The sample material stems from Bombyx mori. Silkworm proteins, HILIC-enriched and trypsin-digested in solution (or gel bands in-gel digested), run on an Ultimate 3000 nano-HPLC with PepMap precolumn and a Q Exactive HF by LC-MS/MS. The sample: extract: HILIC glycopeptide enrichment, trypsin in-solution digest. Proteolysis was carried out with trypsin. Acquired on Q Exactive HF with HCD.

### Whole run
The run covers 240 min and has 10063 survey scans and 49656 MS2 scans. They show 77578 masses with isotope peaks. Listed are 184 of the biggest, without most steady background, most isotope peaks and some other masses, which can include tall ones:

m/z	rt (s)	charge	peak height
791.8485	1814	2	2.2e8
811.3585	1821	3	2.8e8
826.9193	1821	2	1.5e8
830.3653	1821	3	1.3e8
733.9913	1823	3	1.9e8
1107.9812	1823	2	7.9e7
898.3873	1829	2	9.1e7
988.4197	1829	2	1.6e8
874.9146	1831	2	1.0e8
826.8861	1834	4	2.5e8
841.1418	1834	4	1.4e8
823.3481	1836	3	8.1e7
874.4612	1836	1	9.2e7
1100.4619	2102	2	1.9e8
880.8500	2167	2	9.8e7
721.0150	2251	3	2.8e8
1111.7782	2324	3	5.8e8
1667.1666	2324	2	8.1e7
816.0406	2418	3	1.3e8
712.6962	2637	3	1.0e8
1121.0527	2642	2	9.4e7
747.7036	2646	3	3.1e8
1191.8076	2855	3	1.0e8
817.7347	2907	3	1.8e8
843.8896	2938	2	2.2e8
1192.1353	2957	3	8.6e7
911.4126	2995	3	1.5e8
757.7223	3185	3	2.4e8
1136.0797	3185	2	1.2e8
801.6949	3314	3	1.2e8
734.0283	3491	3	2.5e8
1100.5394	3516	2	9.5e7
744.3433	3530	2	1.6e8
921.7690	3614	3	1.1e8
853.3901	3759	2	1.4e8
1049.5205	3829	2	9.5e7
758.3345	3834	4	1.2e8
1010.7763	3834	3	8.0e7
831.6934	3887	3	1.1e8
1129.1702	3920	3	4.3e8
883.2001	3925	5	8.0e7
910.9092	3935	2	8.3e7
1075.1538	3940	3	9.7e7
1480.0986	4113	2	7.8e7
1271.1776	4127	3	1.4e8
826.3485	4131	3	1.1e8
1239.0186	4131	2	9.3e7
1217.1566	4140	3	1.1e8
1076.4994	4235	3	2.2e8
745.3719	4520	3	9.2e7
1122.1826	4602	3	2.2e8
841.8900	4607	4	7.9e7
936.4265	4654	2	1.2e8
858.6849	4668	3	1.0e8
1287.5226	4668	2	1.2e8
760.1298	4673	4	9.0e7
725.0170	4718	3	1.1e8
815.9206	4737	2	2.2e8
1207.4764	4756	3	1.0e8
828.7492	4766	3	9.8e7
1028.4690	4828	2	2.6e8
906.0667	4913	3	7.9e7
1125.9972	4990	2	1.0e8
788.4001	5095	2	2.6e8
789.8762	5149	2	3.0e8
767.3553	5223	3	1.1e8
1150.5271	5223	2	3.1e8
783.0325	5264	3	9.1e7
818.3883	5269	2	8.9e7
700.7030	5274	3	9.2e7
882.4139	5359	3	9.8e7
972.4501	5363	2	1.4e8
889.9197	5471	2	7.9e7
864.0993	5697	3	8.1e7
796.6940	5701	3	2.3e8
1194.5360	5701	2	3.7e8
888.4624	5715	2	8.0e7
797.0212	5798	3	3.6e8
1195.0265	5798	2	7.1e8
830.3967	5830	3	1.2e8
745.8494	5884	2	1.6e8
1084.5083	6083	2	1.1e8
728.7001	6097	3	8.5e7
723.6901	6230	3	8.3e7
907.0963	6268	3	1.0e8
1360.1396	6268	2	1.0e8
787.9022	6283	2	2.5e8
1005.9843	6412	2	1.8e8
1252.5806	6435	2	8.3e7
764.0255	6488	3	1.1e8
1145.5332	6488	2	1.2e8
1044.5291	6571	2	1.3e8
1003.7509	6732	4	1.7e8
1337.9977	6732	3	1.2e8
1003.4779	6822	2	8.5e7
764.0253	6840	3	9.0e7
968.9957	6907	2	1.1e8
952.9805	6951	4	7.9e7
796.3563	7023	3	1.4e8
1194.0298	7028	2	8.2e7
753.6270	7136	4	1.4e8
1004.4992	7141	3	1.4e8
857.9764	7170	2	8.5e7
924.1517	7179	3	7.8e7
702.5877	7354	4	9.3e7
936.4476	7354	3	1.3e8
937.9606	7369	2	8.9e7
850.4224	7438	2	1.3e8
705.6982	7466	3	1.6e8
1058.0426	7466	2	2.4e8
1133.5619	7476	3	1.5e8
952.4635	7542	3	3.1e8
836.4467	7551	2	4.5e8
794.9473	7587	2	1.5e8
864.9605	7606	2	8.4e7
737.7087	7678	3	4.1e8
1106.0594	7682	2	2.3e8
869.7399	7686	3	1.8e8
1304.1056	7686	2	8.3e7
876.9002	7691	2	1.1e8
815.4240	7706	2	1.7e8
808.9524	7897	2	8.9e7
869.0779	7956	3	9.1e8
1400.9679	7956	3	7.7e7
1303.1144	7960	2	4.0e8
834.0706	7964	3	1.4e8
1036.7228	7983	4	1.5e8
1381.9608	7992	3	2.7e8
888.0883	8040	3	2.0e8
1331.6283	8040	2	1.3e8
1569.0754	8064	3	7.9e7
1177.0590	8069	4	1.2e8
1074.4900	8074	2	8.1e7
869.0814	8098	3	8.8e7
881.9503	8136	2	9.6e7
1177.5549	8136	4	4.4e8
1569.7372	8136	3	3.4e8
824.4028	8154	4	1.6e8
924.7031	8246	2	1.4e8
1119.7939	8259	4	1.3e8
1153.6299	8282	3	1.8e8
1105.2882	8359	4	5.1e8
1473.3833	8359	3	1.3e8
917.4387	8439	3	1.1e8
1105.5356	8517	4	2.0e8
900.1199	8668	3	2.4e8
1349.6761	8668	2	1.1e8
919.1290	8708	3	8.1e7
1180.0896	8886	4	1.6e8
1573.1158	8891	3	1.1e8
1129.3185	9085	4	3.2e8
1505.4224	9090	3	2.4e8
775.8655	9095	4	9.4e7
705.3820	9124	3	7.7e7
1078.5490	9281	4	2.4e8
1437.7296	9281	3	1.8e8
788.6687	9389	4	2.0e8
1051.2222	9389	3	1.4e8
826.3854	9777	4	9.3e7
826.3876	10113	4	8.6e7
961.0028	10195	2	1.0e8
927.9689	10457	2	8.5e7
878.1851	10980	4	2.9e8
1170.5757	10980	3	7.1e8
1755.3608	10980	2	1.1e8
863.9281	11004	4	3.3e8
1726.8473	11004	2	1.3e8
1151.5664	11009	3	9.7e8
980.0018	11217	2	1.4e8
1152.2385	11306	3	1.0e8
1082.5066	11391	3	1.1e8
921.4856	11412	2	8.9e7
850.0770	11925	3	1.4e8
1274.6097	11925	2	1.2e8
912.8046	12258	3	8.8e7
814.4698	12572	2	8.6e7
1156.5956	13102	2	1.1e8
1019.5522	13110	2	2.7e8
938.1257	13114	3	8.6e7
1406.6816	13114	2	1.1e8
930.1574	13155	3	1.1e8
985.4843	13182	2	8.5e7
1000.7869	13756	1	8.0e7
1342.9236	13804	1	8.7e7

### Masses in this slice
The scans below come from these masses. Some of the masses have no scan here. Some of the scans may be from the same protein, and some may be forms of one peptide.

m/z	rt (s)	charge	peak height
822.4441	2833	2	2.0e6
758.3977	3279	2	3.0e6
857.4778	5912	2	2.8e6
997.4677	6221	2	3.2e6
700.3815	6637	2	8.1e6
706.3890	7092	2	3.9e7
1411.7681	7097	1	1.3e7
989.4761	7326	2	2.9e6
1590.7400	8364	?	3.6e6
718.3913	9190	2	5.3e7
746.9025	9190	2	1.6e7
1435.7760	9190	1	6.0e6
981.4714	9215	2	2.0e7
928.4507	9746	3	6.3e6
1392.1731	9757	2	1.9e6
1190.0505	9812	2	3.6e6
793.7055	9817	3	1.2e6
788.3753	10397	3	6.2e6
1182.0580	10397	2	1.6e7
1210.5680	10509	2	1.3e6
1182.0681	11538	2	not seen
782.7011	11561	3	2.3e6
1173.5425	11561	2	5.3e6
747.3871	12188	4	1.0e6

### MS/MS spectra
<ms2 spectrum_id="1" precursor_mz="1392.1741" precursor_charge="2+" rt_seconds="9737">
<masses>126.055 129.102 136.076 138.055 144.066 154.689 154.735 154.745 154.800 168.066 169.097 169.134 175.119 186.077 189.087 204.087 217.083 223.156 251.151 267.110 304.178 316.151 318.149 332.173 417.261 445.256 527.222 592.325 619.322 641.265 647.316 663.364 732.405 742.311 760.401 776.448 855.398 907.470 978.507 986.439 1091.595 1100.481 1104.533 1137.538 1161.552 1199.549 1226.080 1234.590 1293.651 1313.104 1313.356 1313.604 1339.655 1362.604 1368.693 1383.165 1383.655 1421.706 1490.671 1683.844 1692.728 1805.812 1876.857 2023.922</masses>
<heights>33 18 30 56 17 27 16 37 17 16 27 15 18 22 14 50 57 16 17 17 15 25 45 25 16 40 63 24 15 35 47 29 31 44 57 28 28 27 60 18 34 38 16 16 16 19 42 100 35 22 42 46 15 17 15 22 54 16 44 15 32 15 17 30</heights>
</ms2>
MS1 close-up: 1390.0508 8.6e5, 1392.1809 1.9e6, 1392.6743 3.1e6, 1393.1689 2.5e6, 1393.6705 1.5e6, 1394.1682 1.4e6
Candidate sequences:
#1 SEVPPHIFAISDGAYVNMLTNHENQ - 99%
From: Myosin heavy chain, muscle (A0A8R2QYX1)
Identified fragments: 1234.590 is y22^2; 527.222 is y4; 978.507 is b9; 217.083 is b2; 760.401 is b7; 1383.655 is p-17^2; 647.316 is b6; 1490.671 is y13; 742.311 is y6; 1226.080 is y22-17^2; 445.256 is int. PPHI; 1100.481 is y9; 641.265 is y5; 1293.651 is b12; 1091.595 is b10; 1692.728 is y15; 732.405 is a7; 136.076 is immonium Y; 2023.922 is y18; 663.364 is int. PPHIFA; 855.398 is y7; 907.470 is b8; 316.151 is b3; 332.173 is int. PPH; 592.325 is int. PPHIF; 1383.165 is p-18^2; 1199.549 is y10; 986.439 is y8; 267.110 is int. HE; 1876.857 is y17; 251.151 is int. HI; 1362.604 is y11; 223.156 is int. HI-28; 1421.706 is b14; 1137.538 is y20^2; 619.322 is a6; 1683.844 is b16; 1805.812 is y16; 189.087 is a2

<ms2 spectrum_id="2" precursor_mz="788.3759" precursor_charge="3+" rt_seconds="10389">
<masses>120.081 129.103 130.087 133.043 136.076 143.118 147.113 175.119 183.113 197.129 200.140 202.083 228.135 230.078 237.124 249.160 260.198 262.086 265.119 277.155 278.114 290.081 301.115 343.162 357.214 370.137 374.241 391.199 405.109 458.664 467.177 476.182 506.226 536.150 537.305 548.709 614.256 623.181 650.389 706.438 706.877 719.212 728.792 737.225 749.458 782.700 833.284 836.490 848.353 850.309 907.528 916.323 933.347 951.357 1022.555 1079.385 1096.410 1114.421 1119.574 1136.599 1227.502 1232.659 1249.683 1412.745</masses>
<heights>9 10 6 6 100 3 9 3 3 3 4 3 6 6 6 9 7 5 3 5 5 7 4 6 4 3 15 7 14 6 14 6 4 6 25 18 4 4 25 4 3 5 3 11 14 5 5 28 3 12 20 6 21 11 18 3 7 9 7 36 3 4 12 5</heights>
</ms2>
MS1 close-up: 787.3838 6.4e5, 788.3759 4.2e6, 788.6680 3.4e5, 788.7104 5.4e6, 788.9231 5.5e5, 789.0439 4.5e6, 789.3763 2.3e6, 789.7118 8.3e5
Candidate sequences:
#1 C[Carbamidomethyl]EDMSNLTYLNDASVLYNLK - 99%
From: Myosin heavy chain, muscle (A0A8R2QYX1)
Identified fragments: 136.076 is immonium Y; 1136.599 is y10; 836.490 is y7; 650.389 is y5; 537.305 is y4; 933.347 is b8-18; 907.528 is y8; 1022.555 is y9; 374.241 is y3; 749.458 is y6; 405.109 is b3; 850.309 is b7; 1249.683 is y11; 951.357 is b8; 737.225 is b6; 129.103 is y1-18; 147.113 is y1; 1114.421 is b9; 249.160 is int. YL-28; 391.199 is int. YLN; 1096.410 is b9-18; 1119.574 is y10-17; 260.198 is y2; 290.081 is b2; 228.135 is int. NL; 343.162 is int. LND; 230.078 is int. ND; 130.087 is y1-17; 536.150 is b4; 237.124 is int. TY-28; 133.043 is a1; 262.086 is a2; 1412.745 is y12; 719.212 is b6-18; 833.284 is b7-17; 277.155 is int. YL; 782.700 is p-17^3; 278.114 is int. YN; 506.226 is int. YLND; 200.140 is int. NL-28; 357.214 is y3-17; 1232.659 is y11-17; 301.115 is int. NDA; 623.181 is b5; 202.083 is int. SN; 265.119 is int. TY; 1227.502 is b10; 706.877 is y12^2

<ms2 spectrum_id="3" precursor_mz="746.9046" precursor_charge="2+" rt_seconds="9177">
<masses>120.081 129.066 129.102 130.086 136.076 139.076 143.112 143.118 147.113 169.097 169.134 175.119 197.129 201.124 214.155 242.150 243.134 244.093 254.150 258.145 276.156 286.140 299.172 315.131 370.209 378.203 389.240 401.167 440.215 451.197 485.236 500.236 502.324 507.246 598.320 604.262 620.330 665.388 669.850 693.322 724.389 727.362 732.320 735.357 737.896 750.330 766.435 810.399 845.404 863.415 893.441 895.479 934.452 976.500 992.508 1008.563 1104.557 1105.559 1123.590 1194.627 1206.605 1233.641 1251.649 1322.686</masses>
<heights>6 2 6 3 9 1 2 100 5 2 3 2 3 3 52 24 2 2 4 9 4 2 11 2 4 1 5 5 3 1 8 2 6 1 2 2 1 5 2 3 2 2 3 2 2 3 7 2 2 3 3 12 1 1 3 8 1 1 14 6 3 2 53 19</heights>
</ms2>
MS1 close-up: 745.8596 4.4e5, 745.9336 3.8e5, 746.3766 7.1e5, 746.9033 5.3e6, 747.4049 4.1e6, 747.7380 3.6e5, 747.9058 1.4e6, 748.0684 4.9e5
Candidate sequences:
#1 [Carbamidomethyl]-LAGADIETYLLEK - 75%
From: Myosin heavy chain, muscle (A0A8R2QYX1), if the peptide is right
Identified fragments: 143.118 is a1; 1251.649 is y11; 214.155 is a2; 242.150 is b2; 1322.686 is y12; 1123.590 is y9; 895.479 is y7; 299.172 is b3; 258.145 is y2-18; 136.076 is immonium Y; 485.236 is b5; 1008.563 is y8; 766.435 is y6; 1194.627 is y10; 502.324 is y4; 129.102 is y1-18; 389.240 is y3; 665.388 is y5; 147.113 is y1; 370.209 is b4; 276.156 is y2; 130.086 is y1-17; 727.362 is b7; 737.896 is p-18^2; 810.399 is b8-18; 1233.641 is y11-18; 244.093 is int. GAD; 598.320 is b6; 243.134 is int. IE; 129.066 is int. AG; 315.131 is int. AGAD; 378.203 is int. TYL; 507.246 is int. IETY; 1105.559 is b10 isotope; 1104.557 is b10

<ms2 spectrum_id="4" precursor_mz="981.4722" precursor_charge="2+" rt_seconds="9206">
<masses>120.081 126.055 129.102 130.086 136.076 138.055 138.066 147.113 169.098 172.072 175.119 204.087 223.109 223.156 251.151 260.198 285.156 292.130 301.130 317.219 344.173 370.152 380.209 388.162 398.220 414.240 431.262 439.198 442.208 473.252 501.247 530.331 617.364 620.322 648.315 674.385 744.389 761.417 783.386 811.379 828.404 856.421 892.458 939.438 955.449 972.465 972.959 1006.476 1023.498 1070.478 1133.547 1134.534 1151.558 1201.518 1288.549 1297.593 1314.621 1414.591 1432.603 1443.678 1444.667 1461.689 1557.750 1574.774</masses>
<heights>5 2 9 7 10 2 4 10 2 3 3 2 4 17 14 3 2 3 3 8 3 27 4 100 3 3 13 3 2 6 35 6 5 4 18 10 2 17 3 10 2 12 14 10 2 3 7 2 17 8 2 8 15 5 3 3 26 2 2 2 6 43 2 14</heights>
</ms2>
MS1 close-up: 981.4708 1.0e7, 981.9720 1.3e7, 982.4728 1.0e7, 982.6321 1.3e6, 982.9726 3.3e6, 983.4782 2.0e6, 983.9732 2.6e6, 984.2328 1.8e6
Candidate sequences:
#1 SYHIFYQMMSGSVNGLK - 99%
From: Myosin heavy chain, muscle (A0A8R2QYX1)
Identified fragments: 388.162 is b3; 1461.689 is y13; 501.247 is b4; 370.152 is b3-18; 1314.621 is y12; 648.315 is b5; 761.417 is y8; 1023.498 is y10; 223.156 is int. HI-28; 1151.558 is y11; 1574.774 is y14; 251.151 is int. HI; 892.458 is y9; 431.262 is y4; 856.421 is y15^2; 674.385 is y7; 147.113 is y1; 939.438 is b7; 811.379 is b6; 136.076 is immonium Y; 129.102 is y1-18; 317.219 is y3; 1070.478 is b8; 1134.534 is y11-17; 972.959 is p-17^2; 130.086 is y1-17; 473.252 is a4; 1444.667 is y13-17; 530.331 is y5; 120.081 is immonium F; 1201.518 is b9; 617.364 is y6; 620.322 is a5; 223.109 is a2; 414.240 is y4-17; 972.465 is p-18^2; 439.198 is int. FYQ; 1297.593 is y12-17; 301.130 is int. YH; 398.220 is int. HIF; 1288.549 is b10; 292.130 is int. YQ; 783.386 is a6; 260.198 is y2; 172.072 is int. NG; 285.156 is int. NGL; 744.389 is y8-17; 1443.678 is y13-18; 1006.476 is y10-17; 1133.547 is y11-18; 1557.750 is y14-17; 1432.603 is b12; 1414.591 is b12-18

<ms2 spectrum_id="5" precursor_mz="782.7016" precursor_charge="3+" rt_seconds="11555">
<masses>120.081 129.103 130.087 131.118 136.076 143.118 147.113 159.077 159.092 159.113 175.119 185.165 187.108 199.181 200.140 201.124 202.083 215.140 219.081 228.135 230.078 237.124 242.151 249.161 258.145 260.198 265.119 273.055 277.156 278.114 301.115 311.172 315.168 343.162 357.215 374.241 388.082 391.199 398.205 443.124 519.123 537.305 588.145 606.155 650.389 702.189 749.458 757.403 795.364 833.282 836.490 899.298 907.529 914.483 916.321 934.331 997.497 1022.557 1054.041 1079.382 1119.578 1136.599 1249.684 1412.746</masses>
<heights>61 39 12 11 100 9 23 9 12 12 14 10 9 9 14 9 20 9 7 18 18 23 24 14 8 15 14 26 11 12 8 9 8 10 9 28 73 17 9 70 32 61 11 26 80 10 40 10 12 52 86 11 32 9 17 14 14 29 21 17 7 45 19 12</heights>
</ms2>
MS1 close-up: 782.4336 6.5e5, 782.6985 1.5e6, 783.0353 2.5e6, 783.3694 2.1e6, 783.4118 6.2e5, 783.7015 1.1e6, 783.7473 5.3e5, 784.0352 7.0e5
Compared with scan 2, this peptide measures about 17.02 Da lighter. The peaks in common include scan 2's y5, y6, y7, y8, y9, y10, y11 and y12. Moved by the same mass: scan 2's b2 to 273.055, b3 to 388.082, b4 to 519.123, b5 to 606.155, b7 to 833.282.
Candidate sequences:
#1 C[Pyro-carbamidomethyl]EDMSNLTYLNDASVLYNLK - 75%
From: Myosin heavy chain, muscle (A0A8R2QYX1), if the peptide is right
Identified fragments: 136.076 is immonium Y; 836.490 is y7; 650.389 is y5; 388.082 is b3; 537.305 is y4; 833.282 is b7; 1136.599 is y10; 749.458 is y6; 129.103 is y1-18; 519.123 is b4; 907.529 is y8; 1022.557 is y9; 374.241 is y3; 273.055 is b2; 606.155 is b5; 147.113 is y1; 237.124 is int. TY-28; 202.083 is int. SN; 1249.684 is y11; 228.135 is int. NL; 230.078 is int. ND; 1079.382 is b9-18; 391.199 is int. YLN; 916.321 is b8-18; 260.198 is y2; 934.331 is b8; 249.161 is int. YL-28; 265.119 is int. TY; 200.140 is int. NL-28; 278.114 is int. YN; 159.113 is int. SV-28; 130.087 is y1-17; 1412.746 is y12; 588.145 is b5-18; 277.156 is int. YL; 343.162 is int. LND; 702.189 is b6-18; 757.403 is y13^2; 914.483 is y16^2; 215.140 is int. LT; 357.215 is y3-17; 159.077 is int. AS; 187.108 is int. SV; 315.168 is int. SNL; 301.115 is int. NDA; 258.145 is int. ASV; 1119.578 is y10-17; 219.081 is int. MS

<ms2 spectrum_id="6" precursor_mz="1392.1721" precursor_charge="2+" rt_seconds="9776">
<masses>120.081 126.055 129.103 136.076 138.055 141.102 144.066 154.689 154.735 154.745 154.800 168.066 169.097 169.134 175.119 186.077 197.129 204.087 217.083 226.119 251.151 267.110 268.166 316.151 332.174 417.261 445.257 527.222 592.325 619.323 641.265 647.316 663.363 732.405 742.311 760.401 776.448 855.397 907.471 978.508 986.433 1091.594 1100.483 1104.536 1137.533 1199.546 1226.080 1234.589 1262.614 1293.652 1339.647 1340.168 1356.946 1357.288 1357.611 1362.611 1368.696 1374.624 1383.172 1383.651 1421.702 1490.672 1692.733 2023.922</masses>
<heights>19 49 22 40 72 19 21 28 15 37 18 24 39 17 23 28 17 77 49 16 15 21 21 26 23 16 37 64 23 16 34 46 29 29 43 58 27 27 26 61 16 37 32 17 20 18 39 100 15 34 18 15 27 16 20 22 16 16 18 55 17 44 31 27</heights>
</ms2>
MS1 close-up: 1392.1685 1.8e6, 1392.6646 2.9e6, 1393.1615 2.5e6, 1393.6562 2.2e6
Same precursor as scan 1. The peaks in common include that scan's y9, y10, y11, y13, y15, y18, y20^2 and y22^2.
Candidate sequences:
#1 SEVPPHIFAISDGAYVNMLTNHENQ - 99%
From: Myosin heavy chain, muscle (A0A8R2QYX1)
Identified fragments: 1234.589 is y22^2; 527.222 is y4; 978.508 is b9; 760.401 is b7; 1383.651 is p-17^2; 217.083 is b2; 647.316 is b6; 1490.672 is y13; 742.311 is y6; 136.076 is immonium Y; 1226.080 is y22-17^2; 445.257 is int. PPHI; 1091.594 is b10; 1293.652 is b12; 641.265 is y5; 1100.483 is y9; 1692.733 is y15; 732.405 is a7; 663.363 is int. PPHIFA; 2023.922 is y18; 855.397 is y7; 907.471 is b8; 316.151 is b3; 332.174 is int. PPH; 592.325 is int. PPHIF; 1362.611 is y11; 267.110 is int. HE; 1137.533 is y20^2; 120.081 is immonium F; 1339.647 is y24-18^2; 1199.546 is y10; 169.134 is int. VP-28; 197.129 is int. VP; 1421.702 is b14; 986.433 is y8; 619.323 is a6; 251.151 is int. HI

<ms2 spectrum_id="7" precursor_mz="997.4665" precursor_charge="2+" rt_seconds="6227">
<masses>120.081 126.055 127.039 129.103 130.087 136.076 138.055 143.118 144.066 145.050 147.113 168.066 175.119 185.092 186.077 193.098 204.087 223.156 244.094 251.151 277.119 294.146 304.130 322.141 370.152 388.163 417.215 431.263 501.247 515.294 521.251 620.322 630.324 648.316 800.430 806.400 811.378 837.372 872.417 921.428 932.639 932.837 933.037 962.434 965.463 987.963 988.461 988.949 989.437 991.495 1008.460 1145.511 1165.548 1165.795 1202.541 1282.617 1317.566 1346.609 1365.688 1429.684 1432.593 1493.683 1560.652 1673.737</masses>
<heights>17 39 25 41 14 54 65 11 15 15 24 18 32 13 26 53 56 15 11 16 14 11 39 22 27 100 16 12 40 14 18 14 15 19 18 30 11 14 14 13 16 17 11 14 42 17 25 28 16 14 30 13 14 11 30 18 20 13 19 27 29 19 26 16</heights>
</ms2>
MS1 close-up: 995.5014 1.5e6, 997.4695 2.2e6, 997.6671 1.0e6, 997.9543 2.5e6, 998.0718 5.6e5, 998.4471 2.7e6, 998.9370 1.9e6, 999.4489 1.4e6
Against scan 4, this peptide measures about 31.99 Da heavier. The peaks in common include scan 4's b3, b4, b5, b6, y1 and y4. Moved by the same mass, divided by the ion's charge: scan 4's y12 to 1346.609, y13 to 1493.683, y15^2 to 872.417.
Candidate sequences:
#1 SYHIFYQM[Oxidation]M[Oxidation]SGSVNGLK - 90%
From: Myosin heavy chain, muscle (A0A8R2QYX1)
Identified fragments: 388.163 is b3; 136.076 is immonium Y; 965.463 is p-64^2; 129.103 is y1-18; 501.247 is b4; 988.949 is p-17^2; 370.152 is b3-18; 1429.684 is y13-64; 988.461 is p-18^2; 147.113 is y1; 648.316 is b5; 1493.683 is y13; 1282.617 is y12-64; 120.081 is immonium F; 130.087 is y1-17; 620.322 is a5; 991.495 is y10-64; 872.417 is y15^2; 921.428 is b7-18; 1346.609 is y12; 431.263 is y4; 811.378 is b6

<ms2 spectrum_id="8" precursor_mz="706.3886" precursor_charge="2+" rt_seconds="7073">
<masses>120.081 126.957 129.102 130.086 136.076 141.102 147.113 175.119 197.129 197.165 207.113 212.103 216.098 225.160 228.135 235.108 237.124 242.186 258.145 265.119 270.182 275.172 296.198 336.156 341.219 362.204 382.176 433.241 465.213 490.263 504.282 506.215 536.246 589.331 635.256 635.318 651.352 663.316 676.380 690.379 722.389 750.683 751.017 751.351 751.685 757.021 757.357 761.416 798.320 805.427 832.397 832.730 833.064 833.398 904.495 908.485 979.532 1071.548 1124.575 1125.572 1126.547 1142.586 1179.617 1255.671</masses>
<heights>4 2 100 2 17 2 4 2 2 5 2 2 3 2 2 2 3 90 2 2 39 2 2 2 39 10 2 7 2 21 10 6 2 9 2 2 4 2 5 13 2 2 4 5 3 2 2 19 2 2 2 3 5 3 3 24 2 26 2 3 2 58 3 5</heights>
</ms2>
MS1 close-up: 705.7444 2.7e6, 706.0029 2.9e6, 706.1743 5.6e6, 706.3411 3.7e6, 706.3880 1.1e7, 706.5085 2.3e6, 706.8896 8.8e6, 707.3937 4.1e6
Candidate sequences:
#1 [Carbamidomethyl]-VIAYFATVGASQK - 80%
From: Myosin heavy chain, muscle (A0A8R2QYX1), if the peptide is right
Identified fragments: 129.102 is a1; 242.186 is a2; 1142.586 is y11; 270.182 is b2; 341.219 is b3; 1071.548 is y10; 908.485 is y9; 490.263 is y5; 761.416 is y8; 136.076 is immonium Y; 690.379 is y7; 362.204 is y3; 504.282 is b4; 589.331 is y6; 433.241 is y4; 1255.671 is y12; 120.081 is immonium F; 147.113 is y1; 651.352 is b5; 904.495 is b8-18; 216.098 is int. SQ; 1125.572 is y11-18 isotope; 258.145 is y2-17; 382.176 is int. AYF; 1124.575 is y11-18; 275.172 is y2; 722.389 is b6; 805.427 is b7-18; 130.086 is y1-17; 228.135 is int. VGA; 235.108 is int. AY; 979.532 is b9; 207.113 is int. AY-28

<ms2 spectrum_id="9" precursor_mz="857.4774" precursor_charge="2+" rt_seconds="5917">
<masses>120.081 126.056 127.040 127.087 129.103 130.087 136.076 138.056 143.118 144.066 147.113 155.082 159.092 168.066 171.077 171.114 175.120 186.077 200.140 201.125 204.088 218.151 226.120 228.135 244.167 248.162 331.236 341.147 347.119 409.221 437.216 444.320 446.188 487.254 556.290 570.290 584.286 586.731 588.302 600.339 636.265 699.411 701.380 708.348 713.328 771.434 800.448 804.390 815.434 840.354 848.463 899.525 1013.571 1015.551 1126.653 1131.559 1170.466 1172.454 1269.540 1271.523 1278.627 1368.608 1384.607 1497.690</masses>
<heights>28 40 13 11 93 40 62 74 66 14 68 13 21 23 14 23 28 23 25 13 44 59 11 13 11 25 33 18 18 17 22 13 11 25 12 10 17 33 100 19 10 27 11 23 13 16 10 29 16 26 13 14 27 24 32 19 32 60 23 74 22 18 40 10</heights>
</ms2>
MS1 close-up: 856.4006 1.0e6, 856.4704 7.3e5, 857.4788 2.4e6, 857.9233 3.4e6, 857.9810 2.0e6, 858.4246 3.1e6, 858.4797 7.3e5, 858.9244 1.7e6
Candidate sequences:
#1 ATKGD[Methyl]LVTVNLPGGETK - 50%
#2 ATK[Methyl]GDLVTVNLPGGETK - 40%
Positional isomers that this scan does not fully resolve.
From: Myosin heavy chain, muscle (A0A8R2QYX1)
Identified fragments (top candidate): 588.302 is y6; 129.103 is y1-18; 147.113 is y1; 130.087 is y1-17; 1126.653 is b11; 1013.571 is b10; 699.411 is b7; 487.254 is b5; 248.162 is y2; 1015.551 is y10; 600.339 is b6; 341.147 is int. PGGE; 771.434 is y15^2; 815.434 is y8; 899.525 is b9; 155.082 is b2-18; 701.380 is y7; 800.448 is b8; 570.290 is y6-18

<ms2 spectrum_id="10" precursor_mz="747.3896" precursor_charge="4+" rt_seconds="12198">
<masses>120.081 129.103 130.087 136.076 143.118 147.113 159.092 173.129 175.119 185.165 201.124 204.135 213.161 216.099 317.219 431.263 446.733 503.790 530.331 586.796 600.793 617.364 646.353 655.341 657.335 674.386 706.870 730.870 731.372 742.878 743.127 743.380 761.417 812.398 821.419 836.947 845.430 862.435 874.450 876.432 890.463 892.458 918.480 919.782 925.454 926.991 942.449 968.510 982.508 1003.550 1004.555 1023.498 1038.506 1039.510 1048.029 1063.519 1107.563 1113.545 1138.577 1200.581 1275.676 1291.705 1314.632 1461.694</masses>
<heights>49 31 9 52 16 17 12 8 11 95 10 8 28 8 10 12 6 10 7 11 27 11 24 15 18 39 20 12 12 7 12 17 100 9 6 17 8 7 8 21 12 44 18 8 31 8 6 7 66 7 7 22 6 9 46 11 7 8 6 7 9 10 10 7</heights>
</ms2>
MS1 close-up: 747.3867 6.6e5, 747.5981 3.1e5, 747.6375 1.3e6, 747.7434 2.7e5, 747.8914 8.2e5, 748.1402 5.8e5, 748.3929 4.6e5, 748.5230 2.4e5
Relative to scan 4, the neutral mass is about 1024.60 Da heavier. Recurring here: scan 4's y5, y6, y7, y8, y9, y10, y12 and y13.
Candidate sequences:
#1 VISQQALERSYHIFYQMMSGSVNGLK - 99%
From: Myosin heavy chain, muscle (A0A8R2QYX1)
Identified fragments: 761.417 is y8; 185.165 is a2; 982.508 is b16^2; 136.076 is immonium Y; 120.081 is immonium F; 1048.029 is b17^2; 892.458 is y9; 674.386 is y7; 129.103 is y1-18; 925.454 is y24^3; 213.161 is b2; 1023.498 is y10; 706.870 is b12^2; 918.480 is b15^2; 743.380 is p-17^4 isotope; 836.947 is b14^2; 147.113 is y1; 655.341 is b16^3; 431.263 is y4; 743.127 is p-17^4; 617.364 is y6; 201.124 is int. IS; 1314.632 is y12; 317.219 is y3; 130.087 is y1-17; 1039.510 is b17-17^2; 1275.676 is b11; 216.099 is int. SQ; 874.450 is y9-18; 173.129 is int. IS-28; 1113.545 is b18^2; 1461.694 is y13; 530.331 is y5; 742.878 is p-18^4; 446.733 is y9^2

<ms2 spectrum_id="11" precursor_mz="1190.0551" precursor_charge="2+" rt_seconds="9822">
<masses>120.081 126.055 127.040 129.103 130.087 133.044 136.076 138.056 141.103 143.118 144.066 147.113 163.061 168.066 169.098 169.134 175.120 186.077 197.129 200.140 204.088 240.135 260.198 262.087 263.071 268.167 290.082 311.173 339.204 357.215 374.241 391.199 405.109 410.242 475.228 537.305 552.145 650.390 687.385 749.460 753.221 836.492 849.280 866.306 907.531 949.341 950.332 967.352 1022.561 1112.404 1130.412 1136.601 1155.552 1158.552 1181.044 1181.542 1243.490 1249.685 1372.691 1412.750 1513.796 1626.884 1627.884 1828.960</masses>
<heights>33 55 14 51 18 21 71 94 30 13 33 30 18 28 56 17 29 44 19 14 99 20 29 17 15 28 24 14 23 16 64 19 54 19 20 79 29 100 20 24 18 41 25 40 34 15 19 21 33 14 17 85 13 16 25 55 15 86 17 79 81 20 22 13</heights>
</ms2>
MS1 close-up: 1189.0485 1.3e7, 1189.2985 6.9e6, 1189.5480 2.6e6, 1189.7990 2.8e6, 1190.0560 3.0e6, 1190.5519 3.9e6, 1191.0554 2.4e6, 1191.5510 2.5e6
Against scan 2, the neutral mass is about 15.99 Da heavier. Shared peaks include that scan's y5, y6, y7, y8, y9, y10, y11 and y12. Moved by the same mass: that scan's b4 to 552.145, b6 to 753.221, b7 to 866.306, b8 to 967.352, b9 to 1130.412.
Candidate sequences:
#1 C[Carbamidomethyl]EDM[Oxidation]SNLTYLNDASVLYNLK - 99%
From: Myosin heavy chain, muscle (A0A8R2QYX1)
Identified fragments: 650.390 is y5; 1249.685 is y11; 1136.601 is y10; 1513.796 is y13; 1412.750 is y12; 537.305 is y4; 136.076 is immonium Y; 374.241 is y3; 1181.542 is p-17^2; 405.109 is b3; 129.103 is y1-18; 836.492 is y7; 866.306 is b7; 907.531 is y8; 1022.561 is y9; 147.113 is y1; 260.198 is y2; 552.145 is b4; 849.280 is b7-17; 1181.044 is p-18^2; 749.460 is y6; 290.082 is b2; 1627.884 is y14 isotope; 133.044 is a1; 967.352 is b8; 1626.884 is y14; 950.332 is b8-17; 391.199 is int. YLN; 130.087 is y1-17; 753.221 is b6; 262.087 is a2; 1130.412 is b9; 357.215 is y3-17; 949.341 is b8-18; 263.071 is int. DM[Oxidation]; 1112.404 is b9-18

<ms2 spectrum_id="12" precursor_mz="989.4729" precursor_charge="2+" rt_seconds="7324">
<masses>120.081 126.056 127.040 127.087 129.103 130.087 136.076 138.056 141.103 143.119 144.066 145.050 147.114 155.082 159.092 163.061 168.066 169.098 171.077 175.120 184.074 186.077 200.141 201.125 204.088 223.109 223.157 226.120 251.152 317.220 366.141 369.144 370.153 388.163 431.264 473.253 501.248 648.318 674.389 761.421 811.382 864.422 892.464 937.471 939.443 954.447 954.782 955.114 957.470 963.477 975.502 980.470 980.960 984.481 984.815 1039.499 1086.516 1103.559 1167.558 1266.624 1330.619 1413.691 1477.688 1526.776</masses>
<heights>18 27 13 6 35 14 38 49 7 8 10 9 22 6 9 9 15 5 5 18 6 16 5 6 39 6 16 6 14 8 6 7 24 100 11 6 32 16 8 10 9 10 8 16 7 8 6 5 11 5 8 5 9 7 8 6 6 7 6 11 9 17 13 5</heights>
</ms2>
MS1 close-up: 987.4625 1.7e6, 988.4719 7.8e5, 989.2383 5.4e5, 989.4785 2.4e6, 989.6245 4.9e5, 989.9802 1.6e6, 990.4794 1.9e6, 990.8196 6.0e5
Relative to scan 7, this peptide measures about 15.99 Da lighter. Recurring here: that scan's b3, b4, b5, b6, y1 and y4. Moved by the same mass, divided by the ion's charge: scan 7's y12 to 1330.619, y13 to 1477.688, y15^2 to 864.422.
Candidate sequences:
#1 SYHIFYQM[Oxidation]MSGSVNGLK - 95%
From: Myosin heavy chain, muscle (A0A8R2QYX1)
Identified fragments: 388.163 is b3; 136.076 is immonium Y; 129.103 is y1-18; 501.248 is b4; 370.153 is b3-18; 147.114 is y1; 120.081 is immonium F; 1413.691 is y13-64; 648.318 is b5; 223.157 is int. HI-28; 251.152 is int. HI; 130.087 is y1-17; 1477.688 is y13; 431.264 is y4; 1266.624 is y12-64; 957.470 is p-64^2; 761.421 is y8; 864.422 is y15^2; 980.960 is p-17^2; 1330.619 is y12; 811.382 is b6; 975.502 is y10-64; 317.220 is y3; 892.464 is y9; 674.389 is y7; 939.443 is b7; 1103.559 is y11-64; 473.253 is a4; 1167.558 is y11; 1039.499 is y10; 223.109 is a2; 1526.776 is y14-64; 980.470 is p-18^2

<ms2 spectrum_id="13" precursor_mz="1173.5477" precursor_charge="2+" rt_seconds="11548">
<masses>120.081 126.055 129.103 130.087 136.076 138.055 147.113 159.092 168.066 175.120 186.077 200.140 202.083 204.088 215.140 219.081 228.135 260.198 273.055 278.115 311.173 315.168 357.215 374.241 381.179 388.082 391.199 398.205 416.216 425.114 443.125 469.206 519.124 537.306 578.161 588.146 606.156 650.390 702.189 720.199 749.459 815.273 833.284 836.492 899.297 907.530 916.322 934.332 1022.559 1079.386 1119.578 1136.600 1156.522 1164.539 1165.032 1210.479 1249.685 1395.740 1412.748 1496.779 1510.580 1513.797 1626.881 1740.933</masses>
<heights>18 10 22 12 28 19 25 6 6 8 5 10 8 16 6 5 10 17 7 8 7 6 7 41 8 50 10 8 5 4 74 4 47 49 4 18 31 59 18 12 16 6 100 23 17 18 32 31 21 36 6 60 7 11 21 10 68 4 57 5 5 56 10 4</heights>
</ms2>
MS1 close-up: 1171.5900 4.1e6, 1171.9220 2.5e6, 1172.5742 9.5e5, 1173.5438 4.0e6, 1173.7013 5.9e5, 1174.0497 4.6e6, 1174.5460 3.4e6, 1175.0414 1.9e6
Compared with scan 2, the neutral mass is about 17.03 Da lighter. Recurring here: scan 2's y5, y6, y7, y8, y9, y10, y11 and y12. Shifted by that mass: scan 2's b2 to 273.055, b3 to 388.082, b4 to 519.124, b5 to 606.156, b6 to 720.199.
Candidate sequences:
#1 C[Pyro-carbamidomethyl]EDMSNLTYLNDASVLYNLK - 75%
From: Myosin heavy chain, muscle (A0A8R2QYX1), if the peptide is right
Identified fragments: 833.284 is b7; 1249.685 is y11; 1136.600 is y10; 650.390 is y5; 1412.748 is y12; 1513.797 is y13; 388.082 is b3; 537.306 is y4; 519.124 is b4; 374.241 is y3; 1079.386 is b9-18; 916.322 is b8-18; 606.156 is b5; 934.332 is b8; 136.076 is immonium Y; 147.113 is y1; 836.492 is y7; 129.103 is y1-18; 1165.032 is p-17^2; 1022.559 is y9; 702.189 is b6-18; 907.530 is y8; 588.146 is b5-18; 260.198 is y2; 749.459 is y6; 130.087 is y1-17; 720.199 is b6; 1164.539 is p-18^2; 228.135 is int. NL; 1210.479 is b10; 391.199 is int. YLN; 200.140 is int. NL-28; 1626.881 is y14; 278.115 is int. YN; 202.083 is int. SN; 357.215 is y3-17; 273.055 is b2; 315.168 is int. SNL; 815.273 is b7-18; 1119.578 is y10-17; 215.140 is int. LT; 1496.779 is y13-17; 1510.580 is b13; 219.081 is int. MS; 416.216 is int. SNLT; 578.161 is a5; 1740.933 is y15

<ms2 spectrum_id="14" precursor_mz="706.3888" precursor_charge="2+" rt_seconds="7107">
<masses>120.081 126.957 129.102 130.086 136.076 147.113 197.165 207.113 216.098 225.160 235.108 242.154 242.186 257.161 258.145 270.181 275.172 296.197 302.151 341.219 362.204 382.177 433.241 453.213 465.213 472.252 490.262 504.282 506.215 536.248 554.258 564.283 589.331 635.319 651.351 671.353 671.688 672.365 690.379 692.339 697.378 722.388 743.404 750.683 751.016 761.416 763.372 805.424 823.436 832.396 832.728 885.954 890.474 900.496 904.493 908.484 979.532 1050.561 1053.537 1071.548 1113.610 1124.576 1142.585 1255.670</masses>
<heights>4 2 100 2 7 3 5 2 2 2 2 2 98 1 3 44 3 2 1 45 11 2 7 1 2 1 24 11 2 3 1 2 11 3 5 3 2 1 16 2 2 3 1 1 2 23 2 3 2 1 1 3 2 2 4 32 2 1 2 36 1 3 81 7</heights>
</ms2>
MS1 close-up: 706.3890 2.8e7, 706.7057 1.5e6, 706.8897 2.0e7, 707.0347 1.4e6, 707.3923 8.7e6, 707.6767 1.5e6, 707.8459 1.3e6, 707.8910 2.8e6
Candidate sequences:
#1 [Carbamidomethyl]-VIAYFATVGASQK - 85%
From: Myosin heavy chain, muscle (A0A8R2QYX1)
Identified fragments: 129.102 is a1; 242.186 is a2; 1142.585 is y11; 341.219 is b3; 270.181 is b2; 1071.548 is y10; 908.484 is y9; 490.262 is y5; 761.416 is y8; 690.379 is y7; 504.282 is b4; 589.331 is y6; 362.204 is y3; 433.241 is y4; 136.076 is immonium Y; 1255.670 is y12; 651.351 is b5; 904.493 is b8-18; 120.081 is immonium F; 1124.576 is y11-18; 147.113 is y1; 805.424 is b7-18; 722.388 is b6; 275.172 is y2; 258.145 is y2-17; 382.177 is int. AYF; 216.098 is int. SQ; 697.378 is p-18^2; 979.532 is b9; 235.108 is int. AY; 890.474 is y9-18; 823.436 is b7; 1053.537 is y10-18; 207.113 is int. AY-28; 130.086 is y1-17; 257.161 is y2-18; 672.365 is y7-18; 453.213 is int. AYFA; 472.252 is y5-18; 743.404 is y8-18; 1050.561 is b10

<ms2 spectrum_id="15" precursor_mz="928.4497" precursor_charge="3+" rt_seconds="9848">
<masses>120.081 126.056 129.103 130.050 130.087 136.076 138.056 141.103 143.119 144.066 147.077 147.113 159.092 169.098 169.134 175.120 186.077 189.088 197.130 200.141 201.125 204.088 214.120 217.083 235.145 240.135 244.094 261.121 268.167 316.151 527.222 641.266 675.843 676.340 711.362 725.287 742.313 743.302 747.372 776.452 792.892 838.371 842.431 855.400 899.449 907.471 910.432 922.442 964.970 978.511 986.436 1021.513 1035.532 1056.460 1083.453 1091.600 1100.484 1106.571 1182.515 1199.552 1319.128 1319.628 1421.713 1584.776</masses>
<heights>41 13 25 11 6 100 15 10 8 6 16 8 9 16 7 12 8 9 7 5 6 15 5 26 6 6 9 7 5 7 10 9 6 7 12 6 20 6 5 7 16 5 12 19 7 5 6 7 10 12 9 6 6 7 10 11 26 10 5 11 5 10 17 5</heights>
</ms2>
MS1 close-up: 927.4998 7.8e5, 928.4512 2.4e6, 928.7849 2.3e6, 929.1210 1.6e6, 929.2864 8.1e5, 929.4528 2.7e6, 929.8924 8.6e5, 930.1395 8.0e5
Same neutral mass as scan 6, at another charge. Shared peaks include scan 6's b14, y4, y5, y6, y7, y8, y9 and y10.
Candidate sequences:
#1 SEVPPHIFAISDGAYVNMLTNHENQ - 99%
From: Myosin heavy chain, muscle (A0A8R2QYX1)
Identified fragments: 136.076 is immonium Y; 120.081 is immonium F; 217.083 is b2; 1100.484 is y9; 742.313 is y6; 855.400 is y7; 1421.713 is b14; 147.077 is y1; 792.892 is b15^2; 711.362 is b14^2; 842.431 is b16^2; 978.511 is b9; 1199.552 is y10; 130.050 is y1-17; 1091.600 is b10; 964.970 is b18^2; 1319.628 is b24^2 isotope; 1083.453 is y9-17; 527.222 is y4; 189.088 is a2; 641.266 is y5; 986.436 is y8; 244.094 is y2-17; 197.130 is int. VP; 899.449 is b17^2; 169.134 is int. VP-28; 676.340 is b13^2 isotope; 316.151 is b3; 922.442 is p-18^3; 261.121 is y2; 675.843 is b13^2; 201.125 is int. IS; 725.287 is y6-17; 1021.513 is b19^2; 1584.776 is b15; 838.371 is y7-17; 907.471 is b8; 1319.128 is b24^2; 1182.515 is y10-17; 214.120 is int. VN

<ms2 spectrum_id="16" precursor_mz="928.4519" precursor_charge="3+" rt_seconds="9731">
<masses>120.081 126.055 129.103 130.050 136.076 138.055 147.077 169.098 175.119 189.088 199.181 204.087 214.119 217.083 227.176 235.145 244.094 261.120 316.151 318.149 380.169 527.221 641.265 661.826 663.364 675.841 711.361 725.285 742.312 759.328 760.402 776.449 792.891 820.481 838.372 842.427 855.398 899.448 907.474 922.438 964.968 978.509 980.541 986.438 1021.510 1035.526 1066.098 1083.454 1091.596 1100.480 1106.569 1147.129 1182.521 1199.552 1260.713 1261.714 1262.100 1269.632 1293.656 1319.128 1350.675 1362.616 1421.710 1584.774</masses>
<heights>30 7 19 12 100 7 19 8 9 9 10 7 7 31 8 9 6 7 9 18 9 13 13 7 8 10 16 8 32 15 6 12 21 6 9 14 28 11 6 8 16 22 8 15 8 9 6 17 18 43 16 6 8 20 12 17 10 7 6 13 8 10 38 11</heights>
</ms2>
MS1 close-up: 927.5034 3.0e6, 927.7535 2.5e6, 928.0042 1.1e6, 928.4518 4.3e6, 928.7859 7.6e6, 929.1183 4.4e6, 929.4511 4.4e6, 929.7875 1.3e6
The same neutral mass as scan 1, at another charge and at about the same time. The peaks in common include scan 1's y4, y5, y6, y7, y8, y9, y10 and y11.
Candidate sequences:
#1 SEVPPHIFAISDGAYVNMLTNHENQ - 99%
From: Myosin heavy chain, muscle (A0A8R2QYX1)
Identified fragments: 136.076 is immonium Y; 1100.480 is y9; 1421.710 is b14; 742.312 is y6; 217.083 is b2; 120.081 is immonium F; 855.398 is y7; 978.509 is b9; 792.891 is b15^2; 1199.552 is y10; 147.077 is y1; 1091.596 is b10; 1083.454 is y9-17; 711.361 is b14^2; 964.968 is b18^2; 986.438 is y8; 842.427 is b16^2; 641.265 is y5; 1319.128 is b24^2; 527.221 is y4; 130.050 is y1-17; 899.448 is b17^2; 1584.774 is b15; 675.841 is b13^2; 1362.616 is y11; 1262.100 is b23^2; 189.088 is a2; 838.372 is y7-17; 316.151 is b3; 725.285 is y6-17; 663.364 is int. PPHIFA; 922.438 is p-18^3; 1182.521 is y10-17; 1021.510 is b19^2; 1350.675 is b13; 261.120 is y2; 214.119 is int. VN; 244.094 is y2-17; 760.402 is b7; 907.474 is b8; 1293.656 is b12

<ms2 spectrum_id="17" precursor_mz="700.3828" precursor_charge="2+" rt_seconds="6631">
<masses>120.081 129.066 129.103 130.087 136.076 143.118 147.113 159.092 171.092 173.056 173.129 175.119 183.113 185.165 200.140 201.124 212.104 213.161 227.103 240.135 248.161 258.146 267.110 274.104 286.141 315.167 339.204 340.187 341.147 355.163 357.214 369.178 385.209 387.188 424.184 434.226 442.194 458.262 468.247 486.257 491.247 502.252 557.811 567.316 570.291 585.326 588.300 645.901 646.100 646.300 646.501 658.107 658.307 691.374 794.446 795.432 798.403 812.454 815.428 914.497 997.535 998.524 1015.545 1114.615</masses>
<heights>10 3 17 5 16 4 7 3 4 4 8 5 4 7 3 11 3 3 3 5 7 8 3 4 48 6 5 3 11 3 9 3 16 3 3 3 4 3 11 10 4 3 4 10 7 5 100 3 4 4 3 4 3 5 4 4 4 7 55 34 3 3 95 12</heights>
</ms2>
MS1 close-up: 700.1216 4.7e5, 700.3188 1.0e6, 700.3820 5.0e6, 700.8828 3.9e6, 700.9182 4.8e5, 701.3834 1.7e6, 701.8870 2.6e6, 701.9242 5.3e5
Candidate sequences:
#1 GDLVTVNLPGGETK - 99%
From: Myosin heavy chain, muscle (A0A8R2QYX1)
Identified fragments: 588.300 is y6; 1015.545 is y10; 815.428 is y8; 286.141 is b3; 914.497 is y9; 129.103 is y1-18; 385.209 is b4; 1114.615 is y11; 468.247 is b5-18; 201.124 is int. VT; 341.147 is int. PGGE; 567.316 is b6-18; 486.257 is b5; 357.214 is a4; 258.146 is a3; 173.129 is int. VT-28; 185.165 is int. LV-28; 248.161 is y2; 812.454 is b8; 147.113 is y1; 570.291 is y6-18; 315.167 is int. TVN; 691.374 is p-18^2; 585.326 is b6; 130.087 is y1-17; 491.247 is y5; 795.432 is b8-17; 442.194 is int. PGGET; 798.403 is y8-17; 183.113 is int. VT-18; 173.056 is b2; 794.446 is b8-18; 557.811 is y11^2; 434.226 is y4; 213.161 is int. LV; 998.524 is y10-17; 458.262 is a5; 212.104 is int. PGG; 997.535 is y10-18

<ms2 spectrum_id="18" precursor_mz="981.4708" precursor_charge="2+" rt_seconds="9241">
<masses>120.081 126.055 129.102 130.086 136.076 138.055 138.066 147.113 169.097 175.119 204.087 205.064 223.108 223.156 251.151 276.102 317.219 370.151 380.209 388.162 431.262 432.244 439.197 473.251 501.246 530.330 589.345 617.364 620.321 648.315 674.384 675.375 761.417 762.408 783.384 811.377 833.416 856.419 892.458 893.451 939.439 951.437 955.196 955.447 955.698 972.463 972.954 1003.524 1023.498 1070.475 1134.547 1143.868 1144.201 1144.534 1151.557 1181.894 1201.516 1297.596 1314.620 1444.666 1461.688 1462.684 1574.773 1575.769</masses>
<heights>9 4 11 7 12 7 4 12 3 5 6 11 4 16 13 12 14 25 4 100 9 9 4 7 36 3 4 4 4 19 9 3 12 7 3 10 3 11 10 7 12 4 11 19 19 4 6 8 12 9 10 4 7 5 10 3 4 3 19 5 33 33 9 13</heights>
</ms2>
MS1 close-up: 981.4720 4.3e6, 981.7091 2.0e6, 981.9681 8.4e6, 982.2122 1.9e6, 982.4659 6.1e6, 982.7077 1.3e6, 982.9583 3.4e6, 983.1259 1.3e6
The same precursor as scan 4. Recurring here: scan 4's y8, y9, y10, y11, y12, y13, y14 and y15^2.
Candidate sequences:
#1 SYHIFYQMMSGSVNGLK - 99%
From: Myosin heavy chain, muscle (A0A8R2QYX1)
Identified fragments: 388.162 is b3; 501.246 is b4; 1462.684 is y13 isotope; 1461.688 is y13; 370.151 is b3-18; 648.315 is b5; 1314.620 is y12; 223.156 is int. HI-28; 317.219 is y3; 251.151 is int. HI; 1575.769 is y14 isotope; 761.417 is y8; 939.439 is b7; 147.113 is y1; 136.076 is immonium Y; 1023.498 is y10; 276.102 is int. MSG; 129.102 is y1-18; 856.419 is y15^2; 1151.557 is y11; 892.458 is y9; 811.377 is b6; 120.081 is immonium F; 1574.773 is y14; 431.262 is y4; 674.384 is y7; 1070.475 is b8; 130.086 is y1-17; 473.251 is a4; 972.954 is p-17^2; 1444.666 is y13-17; 617.364 is y6; 1201.516 is b9; 620.321 is a5; 223.108 is a2; 439.197 is int. FYQ; 972.463 is p-18^2; 1297.596 is y12-17; 530.330 is y5; 783.384 is a6

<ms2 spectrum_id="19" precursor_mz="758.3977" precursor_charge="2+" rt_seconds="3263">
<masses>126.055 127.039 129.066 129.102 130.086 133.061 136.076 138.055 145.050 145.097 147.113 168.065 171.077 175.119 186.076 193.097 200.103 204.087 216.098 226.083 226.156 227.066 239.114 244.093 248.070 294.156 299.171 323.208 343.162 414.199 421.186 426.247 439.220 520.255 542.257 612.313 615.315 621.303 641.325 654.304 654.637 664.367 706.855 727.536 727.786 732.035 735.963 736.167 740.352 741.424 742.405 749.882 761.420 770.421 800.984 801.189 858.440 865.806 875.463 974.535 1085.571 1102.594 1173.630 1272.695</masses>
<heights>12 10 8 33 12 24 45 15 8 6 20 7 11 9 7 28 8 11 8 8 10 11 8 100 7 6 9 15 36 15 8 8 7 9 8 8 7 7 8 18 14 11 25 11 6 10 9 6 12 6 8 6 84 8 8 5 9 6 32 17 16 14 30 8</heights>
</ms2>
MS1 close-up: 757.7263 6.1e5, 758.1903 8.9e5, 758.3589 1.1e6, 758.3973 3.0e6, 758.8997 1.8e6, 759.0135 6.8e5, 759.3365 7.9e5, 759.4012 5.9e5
Candidate sequences:
#1 DQVAQVNPPKYEK - 99%
From: Myosin heavy chain, muscle (A0A8R2QYX1)
Identified fragments: 244.093 is b2; 761.420 is y6; 136.076 is immonium Y; 343.162 is b3; 129.102 is y1-18; 875.463 is y7; 1173.630 is y10; 147.113 is y1; 974.535 is y8; 1085.571 is y9-17; 323.208 is int. PPK; 414.199 is b4; 1102.594 is y9; 130.086 is y1-17; 664.367 is y5; 227.066 is b2-17; 226.156 is int. PK; 299.171 is int. QVA; 858.440 is y7-17; 641.325 is b6; 226.083 is b2-18; 1272.695 is y11; 200.103 is int. AQ; 216.098 is a2; 542.257 is b5; 612.313 is b11-17^2; 615.315 is int. PPKYE; 439.220 is y3; 749.882 is p-17^2

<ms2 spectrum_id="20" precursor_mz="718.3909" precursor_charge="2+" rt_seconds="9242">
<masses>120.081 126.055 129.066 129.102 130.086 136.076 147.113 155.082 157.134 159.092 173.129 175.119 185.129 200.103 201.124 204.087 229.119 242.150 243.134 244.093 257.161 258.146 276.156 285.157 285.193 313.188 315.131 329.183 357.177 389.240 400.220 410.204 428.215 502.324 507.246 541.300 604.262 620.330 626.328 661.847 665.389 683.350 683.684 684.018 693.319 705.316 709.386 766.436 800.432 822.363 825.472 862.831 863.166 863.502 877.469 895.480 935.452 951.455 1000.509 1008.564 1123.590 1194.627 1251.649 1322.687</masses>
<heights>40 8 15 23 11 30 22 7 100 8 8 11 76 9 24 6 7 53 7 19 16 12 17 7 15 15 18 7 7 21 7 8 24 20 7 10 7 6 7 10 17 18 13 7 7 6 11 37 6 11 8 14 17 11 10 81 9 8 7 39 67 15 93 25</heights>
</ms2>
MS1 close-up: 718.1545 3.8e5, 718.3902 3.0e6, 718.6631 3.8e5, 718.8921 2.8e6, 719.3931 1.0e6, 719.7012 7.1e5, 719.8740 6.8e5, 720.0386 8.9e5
Candidate sequences:
#1 LAGADIETYLLEK - 99%
From: Myosin heavy chain, muscle (A0A8R2QYX1)
Identified fragments: 157.134 is a2; 1251.649 is y11; 895.480 is y7; 185.129 is b2; 1123.590 is y9; 242.150 is b3; 1008.564 is y8; 766.436 is y6; 136.076 is immonium Y; 1322.687 is y12; 428.215 is b5; 201.124 is int. DI-28; 129.102 is y1-18; 147.113 is y1; 389.240 is y3; 502.324 is y4; 244.093 is int. GAD; 315.131 is int. AGAD; 276.156 is y2; 665.389 is y5; 313.188 is b4; 129.066 is int. AG; 285.193 is a4; 1194.627 is y10; 258.146 is y2-18; 130.086 is y1-17; 709.386 is p-18^2; 661.847 is y12^2; 541.300 is b6; 877.469 is y7-18; 200.103 is int. AGA; 410.204 is b5-18; 626.328 is y11^2; 400.220 is a5; 507.246 is int. IETY; 357.177 is int. GADI; 229.119 is int. DI; 243.134 is int. IE

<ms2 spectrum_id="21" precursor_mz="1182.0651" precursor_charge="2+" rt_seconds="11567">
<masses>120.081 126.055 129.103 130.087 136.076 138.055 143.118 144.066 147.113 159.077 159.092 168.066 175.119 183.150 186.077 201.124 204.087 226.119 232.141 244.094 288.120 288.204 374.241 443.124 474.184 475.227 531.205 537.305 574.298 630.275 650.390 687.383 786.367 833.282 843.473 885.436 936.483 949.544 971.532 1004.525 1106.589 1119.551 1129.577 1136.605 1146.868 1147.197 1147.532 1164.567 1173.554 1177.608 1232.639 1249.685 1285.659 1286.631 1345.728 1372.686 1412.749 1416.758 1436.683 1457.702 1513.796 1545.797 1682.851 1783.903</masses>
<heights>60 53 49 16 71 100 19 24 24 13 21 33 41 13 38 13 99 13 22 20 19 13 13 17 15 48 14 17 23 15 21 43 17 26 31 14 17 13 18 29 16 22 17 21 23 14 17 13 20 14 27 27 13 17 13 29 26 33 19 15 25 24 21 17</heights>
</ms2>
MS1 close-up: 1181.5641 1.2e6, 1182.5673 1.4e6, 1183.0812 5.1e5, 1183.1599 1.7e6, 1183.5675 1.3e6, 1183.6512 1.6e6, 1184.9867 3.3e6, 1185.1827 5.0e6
Same neutral mass as scan 2, in a different charge state, but 20 min later. Shared peaks include that scan's y1, y3, y4, y5, y10, y11 and y12.
Candidate sequences:
#1 C[Carbamidomethyl]EDMSNLTYLNDASVLYNLK - 90%
From: Myosin heavy chain, muscle (A0A8R2QYX1)
Identified fragments: 136.076 is immonium Y; 129.103 is y1-18; 1249.685 is y11; 1412.749 is y12; 833.282 is b7-17; 1513.796 is y13; 147.113 is y1; 1136.605 is y10; 650.390 is y5; 537.305 is y4; 130.087 is y1-17; 374.241 is y3

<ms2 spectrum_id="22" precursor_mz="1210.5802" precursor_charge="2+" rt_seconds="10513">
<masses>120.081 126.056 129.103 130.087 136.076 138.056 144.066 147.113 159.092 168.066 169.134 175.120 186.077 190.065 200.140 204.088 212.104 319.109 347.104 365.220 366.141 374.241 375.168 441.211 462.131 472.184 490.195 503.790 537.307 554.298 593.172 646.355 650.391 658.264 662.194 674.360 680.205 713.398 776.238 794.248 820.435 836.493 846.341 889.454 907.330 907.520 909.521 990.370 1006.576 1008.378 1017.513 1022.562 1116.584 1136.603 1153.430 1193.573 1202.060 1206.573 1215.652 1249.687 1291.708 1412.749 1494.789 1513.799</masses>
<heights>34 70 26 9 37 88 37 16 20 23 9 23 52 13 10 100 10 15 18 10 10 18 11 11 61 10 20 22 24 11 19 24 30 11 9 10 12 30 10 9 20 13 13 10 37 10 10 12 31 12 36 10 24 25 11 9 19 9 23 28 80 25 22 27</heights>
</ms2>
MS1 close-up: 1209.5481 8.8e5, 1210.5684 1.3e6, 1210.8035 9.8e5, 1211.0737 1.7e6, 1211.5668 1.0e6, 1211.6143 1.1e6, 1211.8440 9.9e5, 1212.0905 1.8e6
Against scan 21, this peptide measures about 57.03 Da heavier. The peaks in common include scan 21's y1, y3, y4, y5, y10, y11, y12 and y13.
Candidate sequences:
#1 [Carbamidomethyl]-C[Carbamidomethyl]EDMSNLTYLNDASVLYNLK - 70%
From: Myosin heavy chain, muscle (A0A8R2QYX1), if the peptide is right
Identified fragments: 462.131 is b3; 907.330 is b7; 136.076 is immonium Y; 650.391 is y5; 1249.687 is y11; 1513.799 is y13; 129.103 is y1-18; 1136.603 is y10; 1412.749 is y12; 537.307 is y4; 1202.060 is p-17^2; 593.172 is b4; 374.241 is y3; 347.104 is b2; 147.113 is y1; 319.109 is a2; 836.493 is y7; 190.065 is a1; 1008.378 is b8; 990.370 is b8-18; 680.205 is b5; 1153.430 is b9-18; 776.238 is b6-18; 1022.562 is y9; 130.087 is y1-17; 794.248 is b6; 662.194 is b5-18

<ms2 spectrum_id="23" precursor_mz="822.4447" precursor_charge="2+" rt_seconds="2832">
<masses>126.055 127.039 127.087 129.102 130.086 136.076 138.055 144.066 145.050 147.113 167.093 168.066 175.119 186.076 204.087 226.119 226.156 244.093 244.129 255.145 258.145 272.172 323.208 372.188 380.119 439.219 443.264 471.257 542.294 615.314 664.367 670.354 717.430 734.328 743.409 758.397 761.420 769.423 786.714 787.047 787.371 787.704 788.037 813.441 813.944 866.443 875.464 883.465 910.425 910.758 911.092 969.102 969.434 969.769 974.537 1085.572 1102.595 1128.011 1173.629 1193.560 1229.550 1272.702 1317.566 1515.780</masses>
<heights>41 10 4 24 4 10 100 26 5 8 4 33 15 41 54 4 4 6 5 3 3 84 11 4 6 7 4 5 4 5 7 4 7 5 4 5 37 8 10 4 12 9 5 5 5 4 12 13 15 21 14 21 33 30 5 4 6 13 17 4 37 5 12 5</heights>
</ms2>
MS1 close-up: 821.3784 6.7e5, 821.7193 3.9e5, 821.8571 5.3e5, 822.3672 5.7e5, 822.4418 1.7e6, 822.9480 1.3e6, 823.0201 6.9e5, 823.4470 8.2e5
Compared with scan 19, the neutral mass is about 128.09 Da heavier. Shared peaks include scan 19's y3, y5, y6, y7, y8, y9, y10 and y11. Moved by the same mass: scan 19's b2 to 372.188 (b3 here), b3 to 471.257 (b4 here), b4 to 542.294 (b5 here), b5 to 670.354 (b6 here), b6 to 769.423 (b7 here).
Candidate sequences:
#1 KDQVAQVNPPKYEK - 99%
From: Myosin heavy chain, muscle (A0A8R2QYX1)
Identified fragments: 761.420 is y6; 129.102 is y1-18; 1173.629 is y10; 883.465 is b8; 875.464 is y7; 323.208 is int. PPK; 136.076 is immonium Y; 147.113 is y1; 769.423 is b7; 439.219 is y3; 664.367 is y5; 1102.595 is y9; 615.314 is int. PPKYE; 974.537 is y8; 813.944 is p-18^2 isotope; 244.129 is b2; 1515.780 is y13; 758.397 is y13^2; 471.257 is b4; 813.441 is p-18^2; 1272.702 is y11; 130.086 is y1-17; 226.119 is b2-18; 743.409 is y6-18; 670.354 is b6; 372.188 is b3; 443.264 is a4; 866.443 is b8-17; 542.294 is b5; 1085.572 is y9-17; 258.145 is y2-18

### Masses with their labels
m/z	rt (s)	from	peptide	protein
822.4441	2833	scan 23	KDQVAQVNPPKYEK	Myosin heavy chain, muscle (A0A8R2QYX1)
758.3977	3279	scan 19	DQVAQVNPPKYEK	Myosin heavy chain, muscle (A0A8R2QYX1)
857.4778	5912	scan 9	ATKGD[Methyl]LVTVNLPGGETK (site uncertain)	Myosin heavy chain, muscle (A0A8R2QYX1)
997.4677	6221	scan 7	SYHIFYQM[Oxidation]M[Oxidation]SGSVNGLK	Myosin heavy chain, muscle (A0A8R2QYX1)
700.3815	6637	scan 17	GDLVTVNLPGGETK	Myosin heavy chain, muscle (A0A8R2QYX1)
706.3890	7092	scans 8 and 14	[Carbamidomethyl]-VIAYFATVGASQK	Myosin heavy chain, muscle (A0A8R2QYX1)
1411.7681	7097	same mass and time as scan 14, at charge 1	[Carbamidomethyl]-VIAYFATVGASQK	Myosin heavy chain, muscle (A0A8R2QYX1)
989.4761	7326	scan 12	SYHIFYQM[Oxidation]MSGSVNGLK	Myosin heavy chain, muscle (A0A8R2QYX1)
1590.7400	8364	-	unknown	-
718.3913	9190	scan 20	LAGADIETYLLEK	Myosin heavy chain, muscle (A0A8R2QYX1)
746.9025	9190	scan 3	[Carbamidomethyl]-LAGADIETYLLEK (uncertain)	Myosin heavy chain, muscle (A0A8R2QYX1), if the peptide is right
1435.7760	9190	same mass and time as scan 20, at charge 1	LAGADIETYLLEK	Myosin heavy chain, muscle (A0A8R2QYX1)
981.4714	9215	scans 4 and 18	SYHIFYQMMSGSVNGLK	Myosin heavy chain, muscle (A0A8R2QYX1)
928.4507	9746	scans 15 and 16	SEVPPHIFAISDGAYVNMLTNHENQ	Myosin heavy chain, muscle (A0A8R2QYX1)
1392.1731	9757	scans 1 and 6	SEVPPHIFAISDGAYVNMLTNHENQ	Myosin heavy chain, muscle (A0A8R2QYX1)
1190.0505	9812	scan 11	C[Carbamidomethyl]EDM[Oxidation]SNLTYLNDASVLYNLK	Myosin heavy chain, muscle (A0A8R2QYX1)
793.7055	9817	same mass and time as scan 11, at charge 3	C[Carbamidomethyl]EDM[Oxidation]SNLTYLNDASVLYNLK	Myosin heavy chain, muscle (A0A8R2QYX1)
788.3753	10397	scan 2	C[Carbamidomethyl]EDMSNLTYLNDASVLYNLK	Myosin heavy chain, muscle (A0A8R2QYX1)
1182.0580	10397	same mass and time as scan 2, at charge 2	C[Carbamidomethyl]EDMSNLTYLNDASVLYNLK	Myosin heavy chain, muscle (A0A8R2QYX1)
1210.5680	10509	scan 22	[Carbamidomethyl]-C[Carbamidomethyl]EDMSNLTYLNDASVLYNLK (uncertain)	Myosin heavy chain, muscle (A0A8R2QYX1), if the peptide is right
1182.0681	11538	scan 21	C[Carbamidomethyl]EDMSNLTYLNDASVLYNLK	Myosin heavy chain, muscle (A0A8R2QYX1)
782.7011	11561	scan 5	C[Pyro-carbamidomethyl]EDMSNLTYLNDASVLYNLK (uncertain)	Myosin heavy chain, muscle (A0A8R2QYX1), if the peptide is right
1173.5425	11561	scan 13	C[Pyro-carbamidomethyl]EDMSNLTYLNDASVLYNLK (uncertain)	Myosin heavy chain, muscle (A0A8R2QYX1), if the peptide is right
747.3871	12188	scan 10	VISQQALERSYHIFYQMMSGSVNGLK	Myosin heavy chain, muscle (A0A8R2QYX1)

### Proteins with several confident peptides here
- Scans 1, 2, 4, 6, 7, 9, 10, 11, 12, 14, 15, 16, 17, 18, 19, 20, 21 and 23: 10 peptides of Myosin heavy chain, muscle (A0A8R2QYX1). These scans cover residues 55-71, 75-108, 150-174, 193-205, 258-270 and 273-298 of its 1967 residues. Scans 3, 5, 8, 13 and 22 may belong here too.